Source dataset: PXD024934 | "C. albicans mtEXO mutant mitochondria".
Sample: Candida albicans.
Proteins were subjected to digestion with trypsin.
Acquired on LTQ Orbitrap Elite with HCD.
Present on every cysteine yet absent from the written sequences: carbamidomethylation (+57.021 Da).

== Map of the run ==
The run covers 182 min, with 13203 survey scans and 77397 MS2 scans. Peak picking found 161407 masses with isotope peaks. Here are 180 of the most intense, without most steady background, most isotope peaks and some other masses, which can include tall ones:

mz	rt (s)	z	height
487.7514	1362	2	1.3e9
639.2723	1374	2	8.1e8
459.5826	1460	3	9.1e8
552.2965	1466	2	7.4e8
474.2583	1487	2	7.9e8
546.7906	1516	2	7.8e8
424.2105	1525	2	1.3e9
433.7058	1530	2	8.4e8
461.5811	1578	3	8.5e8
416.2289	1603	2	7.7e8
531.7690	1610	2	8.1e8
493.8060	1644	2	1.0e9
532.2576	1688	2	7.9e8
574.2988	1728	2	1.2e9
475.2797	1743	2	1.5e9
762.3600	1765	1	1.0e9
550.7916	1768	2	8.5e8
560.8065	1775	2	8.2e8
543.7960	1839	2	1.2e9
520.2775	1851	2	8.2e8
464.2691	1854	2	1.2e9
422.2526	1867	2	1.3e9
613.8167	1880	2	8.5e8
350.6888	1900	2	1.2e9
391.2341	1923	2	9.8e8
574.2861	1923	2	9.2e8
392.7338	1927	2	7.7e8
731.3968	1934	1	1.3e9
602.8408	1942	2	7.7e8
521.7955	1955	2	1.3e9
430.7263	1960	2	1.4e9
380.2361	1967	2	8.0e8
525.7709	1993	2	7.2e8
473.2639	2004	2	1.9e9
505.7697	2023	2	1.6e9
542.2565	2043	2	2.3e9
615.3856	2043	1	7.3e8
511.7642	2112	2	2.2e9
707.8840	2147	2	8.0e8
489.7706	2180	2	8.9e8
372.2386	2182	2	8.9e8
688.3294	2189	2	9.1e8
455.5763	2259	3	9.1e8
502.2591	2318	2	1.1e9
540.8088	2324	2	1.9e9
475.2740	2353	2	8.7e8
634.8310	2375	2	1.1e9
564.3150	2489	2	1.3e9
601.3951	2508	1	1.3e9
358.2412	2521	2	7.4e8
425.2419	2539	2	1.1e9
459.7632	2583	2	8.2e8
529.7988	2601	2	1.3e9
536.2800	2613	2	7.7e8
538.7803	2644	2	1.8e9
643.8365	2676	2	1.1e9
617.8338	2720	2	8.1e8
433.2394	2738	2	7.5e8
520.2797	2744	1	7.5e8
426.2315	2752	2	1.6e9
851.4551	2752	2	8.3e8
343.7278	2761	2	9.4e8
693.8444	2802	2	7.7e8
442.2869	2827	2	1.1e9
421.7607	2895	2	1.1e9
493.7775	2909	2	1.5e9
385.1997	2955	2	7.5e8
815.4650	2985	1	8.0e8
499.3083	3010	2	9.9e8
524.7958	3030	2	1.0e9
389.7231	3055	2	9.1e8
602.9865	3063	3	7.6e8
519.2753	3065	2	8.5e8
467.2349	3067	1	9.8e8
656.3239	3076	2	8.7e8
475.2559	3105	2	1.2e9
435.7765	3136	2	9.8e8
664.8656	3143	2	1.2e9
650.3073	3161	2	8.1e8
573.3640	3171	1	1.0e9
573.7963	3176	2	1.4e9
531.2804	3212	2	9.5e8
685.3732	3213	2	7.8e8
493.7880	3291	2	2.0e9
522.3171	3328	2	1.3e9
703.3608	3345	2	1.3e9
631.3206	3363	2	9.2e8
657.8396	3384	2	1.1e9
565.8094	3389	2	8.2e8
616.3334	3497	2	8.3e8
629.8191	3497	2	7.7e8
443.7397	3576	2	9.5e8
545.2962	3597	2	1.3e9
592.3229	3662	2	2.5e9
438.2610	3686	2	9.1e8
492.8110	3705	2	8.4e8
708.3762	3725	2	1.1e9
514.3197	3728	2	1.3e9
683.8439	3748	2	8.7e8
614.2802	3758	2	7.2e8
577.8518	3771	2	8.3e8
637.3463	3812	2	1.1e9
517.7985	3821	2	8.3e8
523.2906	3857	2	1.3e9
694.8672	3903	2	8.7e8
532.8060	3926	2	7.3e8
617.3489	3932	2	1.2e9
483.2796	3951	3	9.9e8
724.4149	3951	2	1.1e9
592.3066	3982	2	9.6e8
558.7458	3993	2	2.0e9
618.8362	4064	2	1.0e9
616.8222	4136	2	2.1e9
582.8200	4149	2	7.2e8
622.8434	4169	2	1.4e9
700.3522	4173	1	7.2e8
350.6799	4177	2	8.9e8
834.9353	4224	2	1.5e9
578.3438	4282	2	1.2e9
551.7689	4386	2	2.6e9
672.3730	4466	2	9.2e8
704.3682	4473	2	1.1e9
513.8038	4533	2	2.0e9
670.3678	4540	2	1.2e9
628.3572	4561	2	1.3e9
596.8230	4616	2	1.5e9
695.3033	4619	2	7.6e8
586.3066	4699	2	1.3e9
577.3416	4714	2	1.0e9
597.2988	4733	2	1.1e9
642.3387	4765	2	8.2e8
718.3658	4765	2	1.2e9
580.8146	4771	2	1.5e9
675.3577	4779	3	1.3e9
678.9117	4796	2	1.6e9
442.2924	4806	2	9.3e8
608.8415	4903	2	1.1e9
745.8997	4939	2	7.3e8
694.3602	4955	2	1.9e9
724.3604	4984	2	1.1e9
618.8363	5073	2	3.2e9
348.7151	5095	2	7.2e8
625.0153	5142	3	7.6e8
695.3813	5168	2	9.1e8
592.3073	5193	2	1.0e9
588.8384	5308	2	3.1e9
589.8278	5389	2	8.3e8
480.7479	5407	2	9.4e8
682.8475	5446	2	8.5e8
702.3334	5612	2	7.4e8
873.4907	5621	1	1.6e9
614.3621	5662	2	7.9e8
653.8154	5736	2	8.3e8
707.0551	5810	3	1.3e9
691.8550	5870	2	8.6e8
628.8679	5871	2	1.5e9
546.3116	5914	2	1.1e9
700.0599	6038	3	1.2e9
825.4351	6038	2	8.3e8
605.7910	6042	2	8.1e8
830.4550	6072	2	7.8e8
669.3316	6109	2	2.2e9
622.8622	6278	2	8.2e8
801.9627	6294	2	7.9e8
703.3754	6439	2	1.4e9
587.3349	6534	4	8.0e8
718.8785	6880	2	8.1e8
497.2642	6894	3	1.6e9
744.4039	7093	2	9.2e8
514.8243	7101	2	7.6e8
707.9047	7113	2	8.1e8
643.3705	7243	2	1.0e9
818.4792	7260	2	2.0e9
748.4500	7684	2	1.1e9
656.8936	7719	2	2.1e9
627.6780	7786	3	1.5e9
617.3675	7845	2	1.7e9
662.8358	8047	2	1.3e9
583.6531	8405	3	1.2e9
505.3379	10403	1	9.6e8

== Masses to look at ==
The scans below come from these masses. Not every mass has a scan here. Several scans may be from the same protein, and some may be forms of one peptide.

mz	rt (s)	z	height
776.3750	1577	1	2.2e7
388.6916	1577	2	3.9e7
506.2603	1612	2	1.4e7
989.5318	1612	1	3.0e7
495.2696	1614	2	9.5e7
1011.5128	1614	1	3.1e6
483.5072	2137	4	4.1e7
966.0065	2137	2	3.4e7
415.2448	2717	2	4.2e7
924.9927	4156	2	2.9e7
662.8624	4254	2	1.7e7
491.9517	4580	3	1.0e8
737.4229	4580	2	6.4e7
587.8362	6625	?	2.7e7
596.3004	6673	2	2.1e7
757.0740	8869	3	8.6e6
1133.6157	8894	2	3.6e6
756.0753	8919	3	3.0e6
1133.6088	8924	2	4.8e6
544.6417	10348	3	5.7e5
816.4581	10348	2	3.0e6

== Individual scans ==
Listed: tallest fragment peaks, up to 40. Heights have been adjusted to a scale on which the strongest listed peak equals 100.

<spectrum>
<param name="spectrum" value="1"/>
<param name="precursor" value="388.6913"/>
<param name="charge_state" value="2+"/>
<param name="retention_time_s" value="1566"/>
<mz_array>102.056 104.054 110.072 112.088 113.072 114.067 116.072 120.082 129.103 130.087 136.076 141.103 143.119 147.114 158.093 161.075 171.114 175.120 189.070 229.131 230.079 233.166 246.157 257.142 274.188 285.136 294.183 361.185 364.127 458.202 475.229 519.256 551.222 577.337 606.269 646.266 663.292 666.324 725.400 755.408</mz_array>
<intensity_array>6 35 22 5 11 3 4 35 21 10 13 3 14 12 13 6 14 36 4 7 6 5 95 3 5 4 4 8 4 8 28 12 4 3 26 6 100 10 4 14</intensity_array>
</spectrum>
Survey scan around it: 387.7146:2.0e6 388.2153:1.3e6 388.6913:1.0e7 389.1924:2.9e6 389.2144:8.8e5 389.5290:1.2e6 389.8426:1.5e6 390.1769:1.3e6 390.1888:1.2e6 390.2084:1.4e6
Putative IDs:
- LGMNDAR - 99%
Protein: DUF1682 family protein (CAALFM_C207010WA, A0A1D8PHU4)
Fragment matches: 104.054 -> imm(M); 112.088 -> imm(R-NH3); 143.119 -> a_2; 158.093 -> y_1-NH3; 161.075 -> int. GM-CO; 171.114 -> b_2; 175.120 -> y_1; 189.070 -> int. GM; 229.131 -> y_2-NH3; 230.079 -> int. ND; 246.157 -> y_2; 361.185 -> y_3; 458.202 -> y_4-NH3; 475.229 -> y_4; 606.269 -> y_5; 646.266 -> y_6-NH3; 663.292 -> y_6

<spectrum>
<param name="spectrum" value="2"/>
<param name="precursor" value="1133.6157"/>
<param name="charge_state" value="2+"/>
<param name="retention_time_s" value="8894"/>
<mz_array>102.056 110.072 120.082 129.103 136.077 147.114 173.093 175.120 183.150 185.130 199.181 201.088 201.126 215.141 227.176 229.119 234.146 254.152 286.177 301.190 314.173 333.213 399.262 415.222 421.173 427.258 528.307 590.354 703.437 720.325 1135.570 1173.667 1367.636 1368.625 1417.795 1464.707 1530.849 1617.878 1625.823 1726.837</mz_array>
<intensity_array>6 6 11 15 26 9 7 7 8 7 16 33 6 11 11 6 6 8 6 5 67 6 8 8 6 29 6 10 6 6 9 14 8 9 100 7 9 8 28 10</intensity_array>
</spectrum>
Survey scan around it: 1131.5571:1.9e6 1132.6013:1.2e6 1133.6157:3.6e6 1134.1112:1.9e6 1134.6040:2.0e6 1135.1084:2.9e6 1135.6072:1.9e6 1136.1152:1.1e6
Putative IDs:
- AEIIITPSAQYDNFISAVVSK - 90%
Protein: DUF1682 family protein (CAALFM_C207010WA, A0A1D8PHU4)
Fragment matches: 102.056 -> imm(E); 120.082 -> imm(F); 129.103 -> y_1-H2O; 136.077 -> imm(Y); 147.114 -> y_1; 173.093 -> a_2; 199.181 -> int. II-CO; 201.088 -> b_2; 201.126 -> int. IS; 215.141 -> int. IT; 227.176 -> int. II; 234.146 -> y_2; 286.177 -> a_3; 314.173 -> b_3; 333.213 -> y_3; 399.262 -> a_4; 427.258 -> b_4; 590.354 -> y_6; 703.437 -> y_7; 1625.823 -> y_15

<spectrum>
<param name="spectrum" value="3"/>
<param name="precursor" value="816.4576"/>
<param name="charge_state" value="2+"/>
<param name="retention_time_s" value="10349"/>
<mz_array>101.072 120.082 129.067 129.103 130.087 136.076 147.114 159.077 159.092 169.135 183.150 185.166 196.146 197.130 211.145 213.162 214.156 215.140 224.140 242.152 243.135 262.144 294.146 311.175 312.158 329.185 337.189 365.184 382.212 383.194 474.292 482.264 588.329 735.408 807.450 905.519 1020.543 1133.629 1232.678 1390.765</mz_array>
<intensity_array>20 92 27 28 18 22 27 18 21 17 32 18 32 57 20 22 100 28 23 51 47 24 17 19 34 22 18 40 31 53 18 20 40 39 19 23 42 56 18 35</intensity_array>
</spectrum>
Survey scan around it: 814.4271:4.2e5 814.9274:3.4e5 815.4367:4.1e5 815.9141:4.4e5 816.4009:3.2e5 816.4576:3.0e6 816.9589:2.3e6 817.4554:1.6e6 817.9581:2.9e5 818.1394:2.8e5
Putative IDs:
- QLSAVLDAVFNLVDK - 99%
Protein: DUF1682 family protein (CAALFM_C207010WA, A0A1D8PHU4)
Fragment matches: 101.072 -> a_1; 120.082 -> imm(F); 129.103 -> y_1-H2O; 130.087 -> y_1-NH3; 147.114 -> y_1; 159.077 -> int. SA; 185.166 -> int. VL-CO; 213.162 -> int. VL; 214.156 -> a_2; 224.140 -> b_2-H2O; 242.152 -> b_2; 262.144 -> y_2; 311.175 -> b_3-H2O; 312.158 -> b_3-NH3; 329.185 -> b_3; 382.212 -> b_4-H2O; 383.194 -> b_4-NH3; 474.292 -> y_4; 482.264 -> b_5-NH3; 735.408 -> y_6; 807.450 -> parent-H2O²⁺; 905.519 -> y_8; 1020.543 -> y_9; 1133.629 -> y_10; 1390.765 -> y_13

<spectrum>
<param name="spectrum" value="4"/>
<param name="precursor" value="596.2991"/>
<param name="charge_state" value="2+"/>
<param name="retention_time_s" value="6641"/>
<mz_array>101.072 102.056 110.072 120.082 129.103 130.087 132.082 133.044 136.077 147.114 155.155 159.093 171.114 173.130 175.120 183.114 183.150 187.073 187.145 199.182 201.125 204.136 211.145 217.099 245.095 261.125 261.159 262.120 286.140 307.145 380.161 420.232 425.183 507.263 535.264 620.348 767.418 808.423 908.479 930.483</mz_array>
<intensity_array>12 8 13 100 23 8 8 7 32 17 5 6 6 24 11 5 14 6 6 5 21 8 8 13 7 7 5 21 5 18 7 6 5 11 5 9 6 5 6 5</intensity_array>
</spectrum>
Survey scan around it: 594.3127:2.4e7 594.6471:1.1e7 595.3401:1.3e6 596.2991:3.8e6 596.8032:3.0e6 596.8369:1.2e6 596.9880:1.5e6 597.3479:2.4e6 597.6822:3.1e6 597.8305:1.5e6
Putative IDs:
- FNYFLSLCK - 99%
Protein: DUF1682 family protein (CAALFM_C207010WA, A0A1D8PHU4)
Fragment matches: 120.082 -> imm(F); 129.103 -> y_1-H2O; 130.087 -> y_1-NH3; 133.044 -> imm(C(cam)); 136.077 -> imm(Y); 147.114 -> y_1; 173.130 -> int. LS-CO; 183.114 -> int. LS-H2O; 201.125 -> int. LS; 245.095 -> b_2-NH3; 261.159 -> int. FL; 262.120 -> b_2; 307.145 -> y_2; 420.232 -> y_3; 425.183 -> b_3; 507.263 -> y_4; 620.348 -> y_5; 767.418 -> y_6; 930.483 -> y_7

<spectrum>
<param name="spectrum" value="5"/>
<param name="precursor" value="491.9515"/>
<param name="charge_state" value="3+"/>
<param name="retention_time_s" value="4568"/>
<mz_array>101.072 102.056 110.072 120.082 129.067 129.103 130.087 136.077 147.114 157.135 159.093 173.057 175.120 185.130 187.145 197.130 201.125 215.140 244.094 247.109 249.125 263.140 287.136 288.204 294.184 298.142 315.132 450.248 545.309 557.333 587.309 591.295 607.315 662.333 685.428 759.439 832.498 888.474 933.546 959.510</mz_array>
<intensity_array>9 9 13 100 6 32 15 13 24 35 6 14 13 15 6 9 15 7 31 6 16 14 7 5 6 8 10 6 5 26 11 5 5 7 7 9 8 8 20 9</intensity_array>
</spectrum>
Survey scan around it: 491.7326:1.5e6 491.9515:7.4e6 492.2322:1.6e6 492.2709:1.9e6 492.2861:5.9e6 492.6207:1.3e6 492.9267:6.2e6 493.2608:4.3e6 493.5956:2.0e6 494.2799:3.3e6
Putative IDs:
- LADGAITFKPEALK - 90%
Protein: DUF1682 family protein (CAALFM_C207010WA, A0A1D8PHU4)
Fragment matches: 101.072 -> int. GA-CO; 102.056 -> imm(E); 120.082 -> imm(F); 129.067 -> int. GA; 129.103 -> y_1-H2O; 130.087 -> y_1-NH3; 147.114 -> y_1; 157.135 -> a_2; 173.057 -> int. DG; 185.130 -> b_2; 187.145 -> int. IT-CO; 197.130 -> int. IT-H2O; 215.140 -> int. IT; 244.094 -> int. ADG; 249.125 -> int. TF; 298.142 -> int. PEA; 315.132 -> int. ADGA; 557.333 -> y_5; 685.428 -> y_6; 832.498 -> y_7; 933.546 -> y_8

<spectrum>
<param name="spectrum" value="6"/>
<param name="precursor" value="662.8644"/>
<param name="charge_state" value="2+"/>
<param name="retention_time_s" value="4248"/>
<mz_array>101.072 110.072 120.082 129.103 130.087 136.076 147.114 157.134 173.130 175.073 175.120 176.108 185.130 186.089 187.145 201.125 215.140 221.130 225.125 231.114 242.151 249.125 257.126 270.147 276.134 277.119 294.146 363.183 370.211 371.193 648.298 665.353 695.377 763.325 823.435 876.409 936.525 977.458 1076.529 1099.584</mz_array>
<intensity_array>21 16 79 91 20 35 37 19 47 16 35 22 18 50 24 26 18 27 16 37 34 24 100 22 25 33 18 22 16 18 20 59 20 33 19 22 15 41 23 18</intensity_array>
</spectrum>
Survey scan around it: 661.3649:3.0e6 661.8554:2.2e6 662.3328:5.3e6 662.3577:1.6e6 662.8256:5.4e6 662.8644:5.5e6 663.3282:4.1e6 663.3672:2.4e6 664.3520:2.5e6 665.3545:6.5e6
Putative IDs:
- SSLTLQSANYIK - 90%
Protein: DUF1682 family protein (CAALFM_C207010WA, A0A1D8PHU4)
Fragment matches: 101.072 -> imm(Q); 129.103 -> y_1-H2O; 130.087 -> y_1-NH3; 136.076 -> imm(Y); 147.114 -> y_1; 175.073 -> b_2; 270.147 -> b_3-H2O; 371.193 -> b_4-H2O; 695.377 -> y_6; 823.435 -> y_7; 936.525 -> y_8

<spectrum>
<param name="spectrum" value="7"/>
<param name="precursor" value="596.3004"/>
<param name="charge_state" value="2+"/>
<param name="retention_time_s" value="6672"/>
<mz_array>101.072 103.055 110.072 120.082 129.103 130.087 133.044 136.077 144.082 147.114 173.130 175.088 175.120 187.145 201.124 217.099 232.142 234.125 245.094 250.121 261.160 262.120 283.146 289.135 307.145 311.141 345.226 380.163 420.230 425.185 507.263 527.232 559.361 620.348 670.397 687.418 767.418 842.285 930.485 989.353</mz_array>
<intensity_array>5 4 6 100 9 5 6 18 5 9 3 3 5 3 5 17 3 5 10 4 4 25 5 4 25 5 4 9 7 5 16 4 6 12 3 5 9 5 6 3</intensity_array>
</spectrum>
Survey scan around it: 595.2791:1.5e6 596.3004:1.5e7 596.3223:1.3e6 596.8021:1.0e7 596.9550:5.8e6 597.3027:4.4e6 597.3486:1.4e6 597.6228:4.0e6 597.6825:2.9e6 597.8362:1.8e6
Same precursor as scan 4. Shared peaks include scan 4's b_3, y_1, y_2, y_3, y_4, y_5, y_6 and y_7.
Putative IDs:
- FNYFLSLCK - 99%
Protein: DUF1682 family protein (CAALFM_C207010WA, A0A1D8PHU4)
Fragment matches: 120.082 -> imm(F); 129.103 -> y_1-H2O; 130.087 -> y_1-NH3; 133.044 -> imm(C(cam)); 136.077 -> imm(Y); 147.114 -> y_1; 173.130 -> int. LS-CO; 201.124 -> int. LS; 234.125 -> a_2; 245.094 -> b_2-NH3; 261.160 -> int. FL; 262.120 -> b_2; 283.146 -> int. YF-CO; 289.135 -> y_2-H2O; 307.145 -> y_2; 311.141 -> int. YF; 420.230 -> y_3; 425.185 -> b_3; 507.263 -> y_4; 620.348 -> y_5; 767.418 -> y_6; 930.485 -> y_7

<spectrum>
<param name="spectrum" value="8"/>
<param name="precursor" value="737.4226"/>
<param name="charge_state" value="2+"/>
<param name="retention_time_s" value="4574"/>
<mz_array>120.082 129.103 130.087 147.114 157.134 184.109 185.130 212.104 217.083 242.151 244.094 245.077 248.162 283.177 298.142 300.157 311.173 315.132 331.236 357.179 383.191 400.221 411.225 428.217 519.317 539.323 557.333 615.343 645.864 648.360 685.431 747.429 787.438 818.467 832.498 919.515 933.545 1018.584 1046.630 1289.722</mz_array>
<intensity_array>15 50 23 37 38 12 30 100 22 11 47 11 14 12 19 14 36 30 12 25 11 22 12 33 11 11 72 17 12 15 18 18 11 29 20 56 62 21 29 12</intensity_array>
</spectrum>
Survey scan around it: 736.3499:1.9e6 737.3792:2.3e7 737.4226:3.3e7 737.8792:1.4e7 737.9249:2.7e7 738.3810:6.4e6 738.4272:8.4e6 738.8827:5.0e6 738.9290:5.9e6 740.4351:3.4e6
Same neutral mass as scan 5, at another charge and at about the same time. Shared peaks include that scan's b_2, y_1, y_5, y_6, y_7 and y_8.
Putative IDs:
- LADGAITFKPEALK - 99%
Protein: DUF1682 family protein (CAALFM_C207010WA, A0A1D8PHU4)
Fragment matches: 120.082 -> imm(F); 129.103 -> y_1-H2O; 130.087 -> y_1-NH3; 147.114 -> y_1; 157.134 -> a_2; 185.130 -> b_2; 242.151 -> int. GAI; 244.094 -> int. ADG; 298.142 -> int. PEA; 300.157 -> b_3; 315.132 -> int. ADGA; 331.236 -> y_3; 357.179 -> b_4; 400.221 -> a_5; 411.225 -> int. PEAL; 428.217 -> b_5; 539.323 -> y_5-H2O; 557.333 -> y_5; 685.431 -> y_6; 832.498 -> y_7; 933.545 -> y_8; 1046.630 -> y_9; 1289.722 -> y_12
Further peaks fit a co-eluting peptide: DEPNVTAVEATVTK, charge 2, m/z 737.38; its peaks: 245.077 -> b_2; 248.162 -> y_2; 519.317 -> y_5; 648.360 -> y_6; 747.429 -> y_7; 818.467 -> y_8; 919.515 -> y_9; 1018.584 -> y_10

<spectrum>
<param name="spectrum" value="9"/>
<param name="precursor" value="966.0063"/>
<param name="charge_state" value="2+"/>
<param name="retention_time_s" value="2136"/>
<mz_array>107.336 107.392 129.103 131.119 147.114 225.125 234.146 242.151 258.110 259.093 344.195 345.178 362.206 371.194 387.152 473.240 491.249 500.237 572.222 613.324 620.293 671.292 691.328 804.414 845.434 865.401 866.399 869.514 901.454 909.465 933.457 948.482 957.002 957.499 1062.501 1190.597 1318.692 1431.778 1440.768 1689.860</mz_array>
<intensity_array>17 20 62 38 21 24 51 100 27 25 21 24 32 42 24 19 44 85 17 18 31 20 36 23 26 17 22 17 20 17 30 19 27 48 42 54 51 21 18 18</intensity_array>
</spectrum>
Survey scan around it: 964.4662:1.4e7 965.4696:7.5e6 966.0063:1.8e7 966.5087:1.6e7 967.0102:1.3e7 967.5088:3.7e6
Putative IDs:
- IQEEIKKEELAEEQSK - 99%
Protein: DUF1682 family protein (CAALFM_C207010WA, A0A1D8PHU4)
Fragment matches: 129.103 -> y_1-H2O; 147.114 -> y_1; 225.125 -> b_2-NH3; 234.146 -> y_2; 242.151 -> b_2; 258.110 -> int. QE; 259.093 -> int. EE; 344.195 -> y_3-H2O; 345.178 -> y_3-NH3; 362.206 -> y_3; 371.194 -> b_3; 387.152 -> int. QEE; 473.240 -> y_4-H2O; 491.249 -> y_4; 500.237 -> b_4; 613.324 -> b_5; 620.293 -> y_5; 691.328 -> y_6; 804.414 -> y_7; 845.434 -> y_14²⁺; 869.514 -> b_7; 909.465 -> y_15²⁺; 933.457 -> y_8; 957.002 -> parent-H2O²⁺; 957.499 -> parent-NH3²⁺; 1062.501 -> y_9; 1190.597 -> y_10; 1318.692 -> y_11; 1431.778 -> y_12; 1440.768 -> b_12; 1689.860 -> y_14

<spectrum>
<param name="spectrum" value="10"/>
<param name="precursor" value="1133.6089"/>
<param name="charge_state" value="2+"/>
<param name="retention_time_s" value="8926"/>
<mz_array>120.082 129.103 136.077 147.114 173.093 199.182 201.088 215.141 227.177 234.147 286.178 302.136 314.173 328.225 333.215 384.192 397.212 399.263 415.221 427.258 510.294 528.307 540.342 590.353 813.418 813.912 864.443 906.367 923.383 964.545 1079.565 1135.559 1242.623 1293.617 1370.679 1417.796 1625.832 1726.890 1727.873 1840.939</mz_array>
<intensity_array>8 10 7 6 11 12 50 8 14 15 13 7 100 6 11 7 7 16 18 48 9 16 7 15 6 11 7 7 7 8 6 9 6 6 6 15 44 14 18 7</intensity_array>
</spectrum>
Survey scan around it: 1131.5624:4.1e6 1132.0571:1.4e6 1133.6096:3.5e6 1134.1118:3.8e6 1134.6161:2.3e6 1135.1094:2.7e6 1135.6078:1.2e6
Same precursor as scan 2. Shared peaks include scan 2's b_2, b_3, b_4, y_1, y_2, y_3, y_6 and y_15.
Putative IDs:
- AEIIITPSAQYDNFISAVVSK - 99%
Protein: DUF1682 family protein (CAALFM_C207010WA, A0A1D8PHU4)
Fragment matches: 120.082 -> imm(F); 129.103 -> y_1-H2O; 136.077 -> imm(Y); 147.114 -> y_1; 173.093 -> a_2; 199.182 -> int. II-CO; 201.088 -> b_2; 215.141 -> int. IT; 227.177 -> int. II; 234.147 -> y_2; 286.178 -> a_3; 314.173 -> b_3; 328.225 -> int. IIT; 333.215 -> y_3; 384.192 -> int. PSAQ; 399.263 -> a_4; 427.258 -> b_4; 540.342 -> b_5; 590.353 -> y_6; 813.418 -> y_15²⁺; 964.545 -> y_9; 1625.832 -> y_15; 1726.890 -> y_16

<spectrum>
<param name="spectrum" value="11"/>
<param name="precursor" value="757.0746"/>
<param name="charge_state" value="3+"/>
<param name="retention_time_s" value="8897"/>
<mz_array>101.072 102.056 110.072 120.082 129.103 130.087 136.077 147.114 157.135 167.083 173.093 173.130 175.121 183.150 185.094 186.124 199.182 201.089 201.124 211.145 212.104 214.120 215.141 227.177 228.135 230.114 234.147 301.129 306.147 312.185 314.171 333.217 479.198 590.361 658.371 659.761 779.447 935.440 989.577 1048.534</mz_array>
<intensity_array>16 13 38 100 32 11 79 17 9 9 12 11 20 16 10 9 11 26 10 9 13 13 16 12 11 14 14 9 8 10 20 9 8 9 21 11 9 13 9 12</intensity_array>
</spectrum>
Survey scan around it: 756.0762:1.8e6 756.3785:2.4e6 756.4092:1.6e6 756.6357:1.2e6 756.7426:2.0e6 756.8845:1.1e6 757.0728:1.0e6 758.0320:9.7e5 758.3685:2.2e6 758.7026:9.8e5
Putative IDs:
- AEIIITPSAQYDNFISAVVSK with an M+3 precursor - 60%
- AEIIITPSAQYDN(deam)FISAVVSK with an M+2 precursor - 15%
- AEIIITPSAQ(deam)YDNFISAVVSK with an M+2 precursor - 5%
Deamidation and a 13C precursor both add about 1 Da.
Protein: DUF1682 family protein (CAALFM_C207010WA, A0A1D8PHU4), if the peptide is right
Fragment matches (best match): 101.072 -> imm(Q); 102.056 -> imm(E); 120.082 -> imm(F); 129.103 -> y_1-H2O; 130.087 -> y_1-NH3; 136.077 -> imm(Y); 147.114 -> y_1; 167.083 -> int. PS-H2O; 173.093 -> a_2; 173.130 -> int. IS-CO; 185.094 -> int. PS; 199.182 -> int. II-CO; 201.089 -> b_2; 201.124 -> int. IS; 215.141 -> int. IT; 227.177 -> int. II; 234.147 -> y_2; 314.171 -> b_3; 333.217 -> y_3; 590.361 -> y_6

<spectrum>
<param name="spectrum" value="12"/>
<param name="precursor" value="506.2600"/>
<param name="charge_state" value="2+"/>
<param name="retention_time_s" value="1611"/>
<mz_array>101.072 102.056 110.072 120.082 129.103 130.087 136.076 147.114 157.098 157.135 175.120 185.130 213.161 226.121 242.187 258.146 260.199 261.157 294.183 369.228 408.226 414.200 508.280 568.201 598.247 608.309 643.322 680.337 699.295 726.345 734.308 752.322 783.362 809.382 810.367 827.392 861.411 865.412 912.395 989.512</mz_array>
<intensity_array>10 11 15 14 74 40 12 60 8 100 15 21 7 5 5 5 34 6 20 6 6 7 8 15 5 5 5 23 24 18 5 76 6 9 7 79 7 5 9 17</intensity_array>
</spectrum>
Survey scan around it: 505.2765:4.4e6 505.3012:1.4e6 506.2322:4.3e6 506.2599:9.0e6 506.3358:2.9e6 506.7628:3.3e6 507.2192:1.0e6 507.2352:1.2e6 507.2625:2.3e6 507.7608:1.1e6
Putative IDs:
- AITSQNDLK plus a sodium ion in place of a proton (+21.982 Da), site not determined - 90%
Protein: DUF1682 family protein (CAALFM_C207010WA, A0A1D8PHU4)
Fragment matches: 101.072 -> imm(Q); 129.103 -> y_1-H2O; 130.087 -> y_1-NH3; 147.114 -> y_1; 157.135 -> a_2; 185.130 -> b_2; 242.187 -> y_2-H2O; 260.199 -> y_2; 414.200 -> y_7²⁺; 726.345 -> y_6; 734.308 -> b_7-H2O; 752.322 -> b_7; 809.382 -> y_7-H2O; 810.367 -> y_7-NH3; 827.392 -> y_7; 865.412 -> b_8

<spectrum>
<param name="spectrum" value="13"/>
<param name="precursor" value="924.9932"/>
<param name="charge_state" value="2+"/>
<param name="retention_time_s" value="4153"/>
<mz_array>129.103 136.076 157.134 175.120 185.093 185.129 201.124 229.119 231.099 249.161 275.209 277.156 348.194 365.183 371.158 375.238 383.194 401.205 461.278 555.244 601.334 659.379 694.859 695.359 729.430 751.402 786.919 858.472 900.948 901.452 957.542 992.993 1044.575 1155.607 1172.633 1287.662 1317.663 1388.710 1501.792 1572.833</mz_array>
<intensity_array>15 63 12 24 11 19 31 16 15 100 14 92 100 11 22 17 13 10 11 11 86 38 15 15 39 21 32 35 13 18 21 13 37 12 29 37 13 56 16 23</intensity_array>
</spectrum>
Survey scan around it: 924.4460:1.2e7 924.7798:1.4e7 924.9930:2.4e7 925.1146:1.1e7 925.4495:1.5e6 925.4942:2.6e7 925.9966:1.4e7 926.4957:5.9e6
Putative IDs:
- YIALTDQSVEKPESLR - 99%
Protein: DUF1682 family protein (CAALFM_C207010WA, A0A1D8PHU4)
Fragment matches: 136.076 -> imm(Y); 157.134 -> int. IA-CO; 175.120 -> y_1; 185.129 -> int. IA; 201.124 -> int. SL; 229.119 -> int. VE; 249.161 -> a_2; 277.156 -> b_2; 348.194 -> b_3; 375.238 -> y_3; 401.205 -> int. ALTD; 461.278 -> b_4; 601.334 -> y_5; 694.859 -> y_12²⁺; 695.359 -> y_12²⁺ M+1; 729.430 -> y_6; 751.402 -> y_13²⁺; 786.919 -> y_14²⁺; 858.472 -> y_7; 957.542 -> y_8; 1044.575 -> y_9; 1155.607 -> y_10-NH3; 1172.633 -> y_10; 1287.662 -> y_11; 1388.710 -> y_12; 1501.792 -> y_13; 1572.833 -> y_14

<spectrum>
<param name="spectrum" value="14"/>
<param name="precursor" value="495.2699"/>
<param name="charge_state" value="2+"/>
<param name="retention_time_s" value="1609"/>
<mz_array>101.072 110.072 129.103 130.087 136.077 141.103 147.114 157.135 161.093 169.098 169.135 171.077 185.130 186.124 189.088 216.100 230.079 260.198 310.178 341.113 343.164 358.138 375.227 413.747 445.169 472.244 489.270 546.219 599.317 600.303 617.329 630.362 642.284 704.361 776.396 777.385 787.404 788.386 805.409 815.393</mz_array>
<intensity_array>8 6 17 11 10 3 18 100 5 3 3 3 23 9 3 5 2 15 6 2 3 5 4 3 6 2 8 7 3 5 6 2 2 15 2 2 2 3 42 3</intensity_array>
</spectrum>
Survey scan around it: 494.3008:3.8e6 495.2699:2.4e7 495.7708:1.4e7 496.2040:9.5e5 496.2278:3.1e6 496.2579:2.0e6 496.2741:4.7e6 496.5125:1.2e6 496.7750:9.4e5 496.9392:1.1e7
Compared with scan 12, this peptide measures about 21.98 Da lighter. The peaks in common include that scan's b_2, y_1 and y_2. Moved by the same mass: scan 12's y_6 to 704.361, y_7 to 805.409.
Putative IDs:
- AITSQNDLK - 99%
Protein: DUF1682 family protein (CAALFM_C207010WA, A0A1D8PHU4)
Fragment matches: 101.072 -> imm(Q); 129.103 -> y_1-H2O; 130.087 -> y_1-NH3; 147.114 -> y_1; 157.135 -> a_2; 161.093 -> int. TS-CO; 171.077 -> int. TS-H2O; 185.130 -> b_2; 189.088 -> int. TS; 216.100 -> int. SQ; 230.079 -> int. ND; 260.198 -> y_2; 343.164 -> int. NDL; 358.138 -> int. QND; 375.227 -> y_3; 445.169 -> int. SQND; 472.244 -> y_4-NH3; 489.270 -> y_4; 599.317 -> y_5-H2O; 600.303 -> y_5-NH3; 617.329 -> y_5; 704.361 -> y_6; 787.404 -> y_7-H2O; 788.386 -> y_7-NH3; 805.409 -> y_7

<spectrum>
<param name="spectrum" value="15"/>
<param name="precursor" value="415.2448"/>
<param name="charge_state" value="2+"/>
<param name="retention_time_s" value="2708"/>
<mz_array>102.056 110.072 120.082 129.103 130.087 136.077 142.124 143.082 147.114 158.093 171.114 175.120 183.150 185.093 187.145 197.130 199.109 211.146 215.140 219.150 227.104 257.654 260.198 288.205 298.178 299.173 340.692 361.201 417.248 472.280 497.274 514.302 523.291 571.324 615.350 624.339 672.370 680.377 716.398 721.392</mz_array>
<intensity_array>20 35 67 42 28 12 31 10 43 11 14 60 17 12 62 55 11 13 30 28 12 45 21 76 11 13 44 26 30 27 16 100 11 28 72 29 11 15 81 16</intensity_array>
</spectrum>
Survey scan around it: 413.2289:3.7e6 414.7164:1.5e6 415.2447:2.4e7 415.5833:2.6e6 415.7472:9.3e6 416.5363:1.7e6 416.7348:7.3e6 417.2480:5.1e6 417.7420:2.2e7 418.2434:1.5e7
Putative IDs:
- ITTPELR - 99%
Protein: DUF1682 family protein (CAALFM_C207010WA, A0A1D8PHU4)
Fragment matches: 102.056 -> imm(E); 158.093 -> y_1-NH3; 171.114 -> int. TP-CO; 175.120 -> y_1; 187.145 -> a_2; 197.130 -> b_2-H2O; 199.109 -> int. TP; 215.140 -> b_2; 227.104 -> int. PE; 257.654 -> y_4²⁺; 288.205 -> y_2; 298.178 -> b_3-H2O; 299.173 -> y_5-H2O²⁺; 417.248 -> y_3; 497.274 -> y_4-NH3; 514.302 -> y_4; 615.350 -> y_5; 716.398 -> y_6

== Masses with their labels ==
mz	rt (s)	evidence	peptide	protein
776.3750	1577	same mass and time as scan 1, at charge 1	LGMNDAR	DUF1682 family protein (A0A1D8PHU4)
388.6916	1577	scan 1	LGMNDAR	DUF1682 family protein (A0A1D8PHU4)
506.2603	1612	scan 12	AITSQNDLK + a sodium ion in place of a proton (+21.982 Da) (site open)	DUF1682 family protein (A0A1D8PHU4)
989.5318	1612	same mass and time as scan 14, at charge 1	AITSQNDLK	DUF1682 family protein (A0A1D8PHU4)
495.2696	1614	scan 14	AITSQNDLK	DUF1682 family protein (A0A1D8PHU4)
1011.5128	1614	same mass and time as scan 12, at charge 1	AITSQNDLK plus a sodium ion in place of a proton (+21.982 Da), site not determined	DUF1682 family protein (A0A1D8PHU4)
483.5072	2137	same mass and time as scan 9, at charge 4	IQEEIKKEELAEEQSK	DUF1682 family protein (A0A1D8PHU4)
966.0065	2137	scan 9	IQEEIKKEELAEEQSK	DUF1682 family protein (A0A1D8PHU4)
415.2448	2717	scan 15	ITTPELR	DUF1682 family protein (A0A1D8PHU4)
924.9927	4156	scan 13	YIALTDQSVEKPESLR	DUF1682 family protein (A0A1D8PHU4)
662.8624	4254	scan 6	SSLTLQSANYIK	DUF1682 family protein (A0A1D8PHU4)
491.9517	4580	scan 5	LADGAITFKPEALK	DUF1682 family protein (A0A1D8PHU4)
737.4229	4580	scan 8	LADGAITFKPEALK	DUF1682 family protein (A0A1D8PHU4)
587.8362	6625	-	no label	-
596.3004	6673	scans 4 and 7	FNYFLSLCK	DUF1682 family protein (A0A1D8PHU4)
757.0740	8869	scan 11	AEIIITPSAQYDNFISAVVSK with an M+3 precursor (uncertain)	DUF1682 family protein (A0A1D8PHU4), if the peptide is right
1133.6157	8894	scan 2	AEIIITPSAQYDNFISAVVSK	DUF1682 family protein (A0A1D8PHU4)
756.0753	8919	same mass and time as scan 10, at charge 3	AEIIITPSAQYDNFISAVVSK	DUF1682 family protein (A0A1D8PHU4)
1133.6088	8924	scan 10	AEIIITPSAQYDNFISAVVSK	DUF1682 family protein (A0A1D8PHU4)
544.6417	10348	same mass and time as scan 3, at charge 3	QLSAVLDAVFNLVDK	DUF1682 family protein (A0A1D8PHU4)
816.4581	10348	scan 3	QLSAVLDAVFNLVDK	DUF1682 family protein (A0A1D8PHU4)

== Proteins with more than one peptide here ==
- Scans 1, 2, 3, 4, 5, 6, 7, 8, 9, 10, 12, 13, 14 and 15: 10 peptides of DUF1682 family protein (CAALFM_C207010WA, A0A1D8PHU4). These scans cover residues 150-177, 179-187, 211-245, 259-296 and 312-327 of its 367 residues. Scan 11 may belong here too.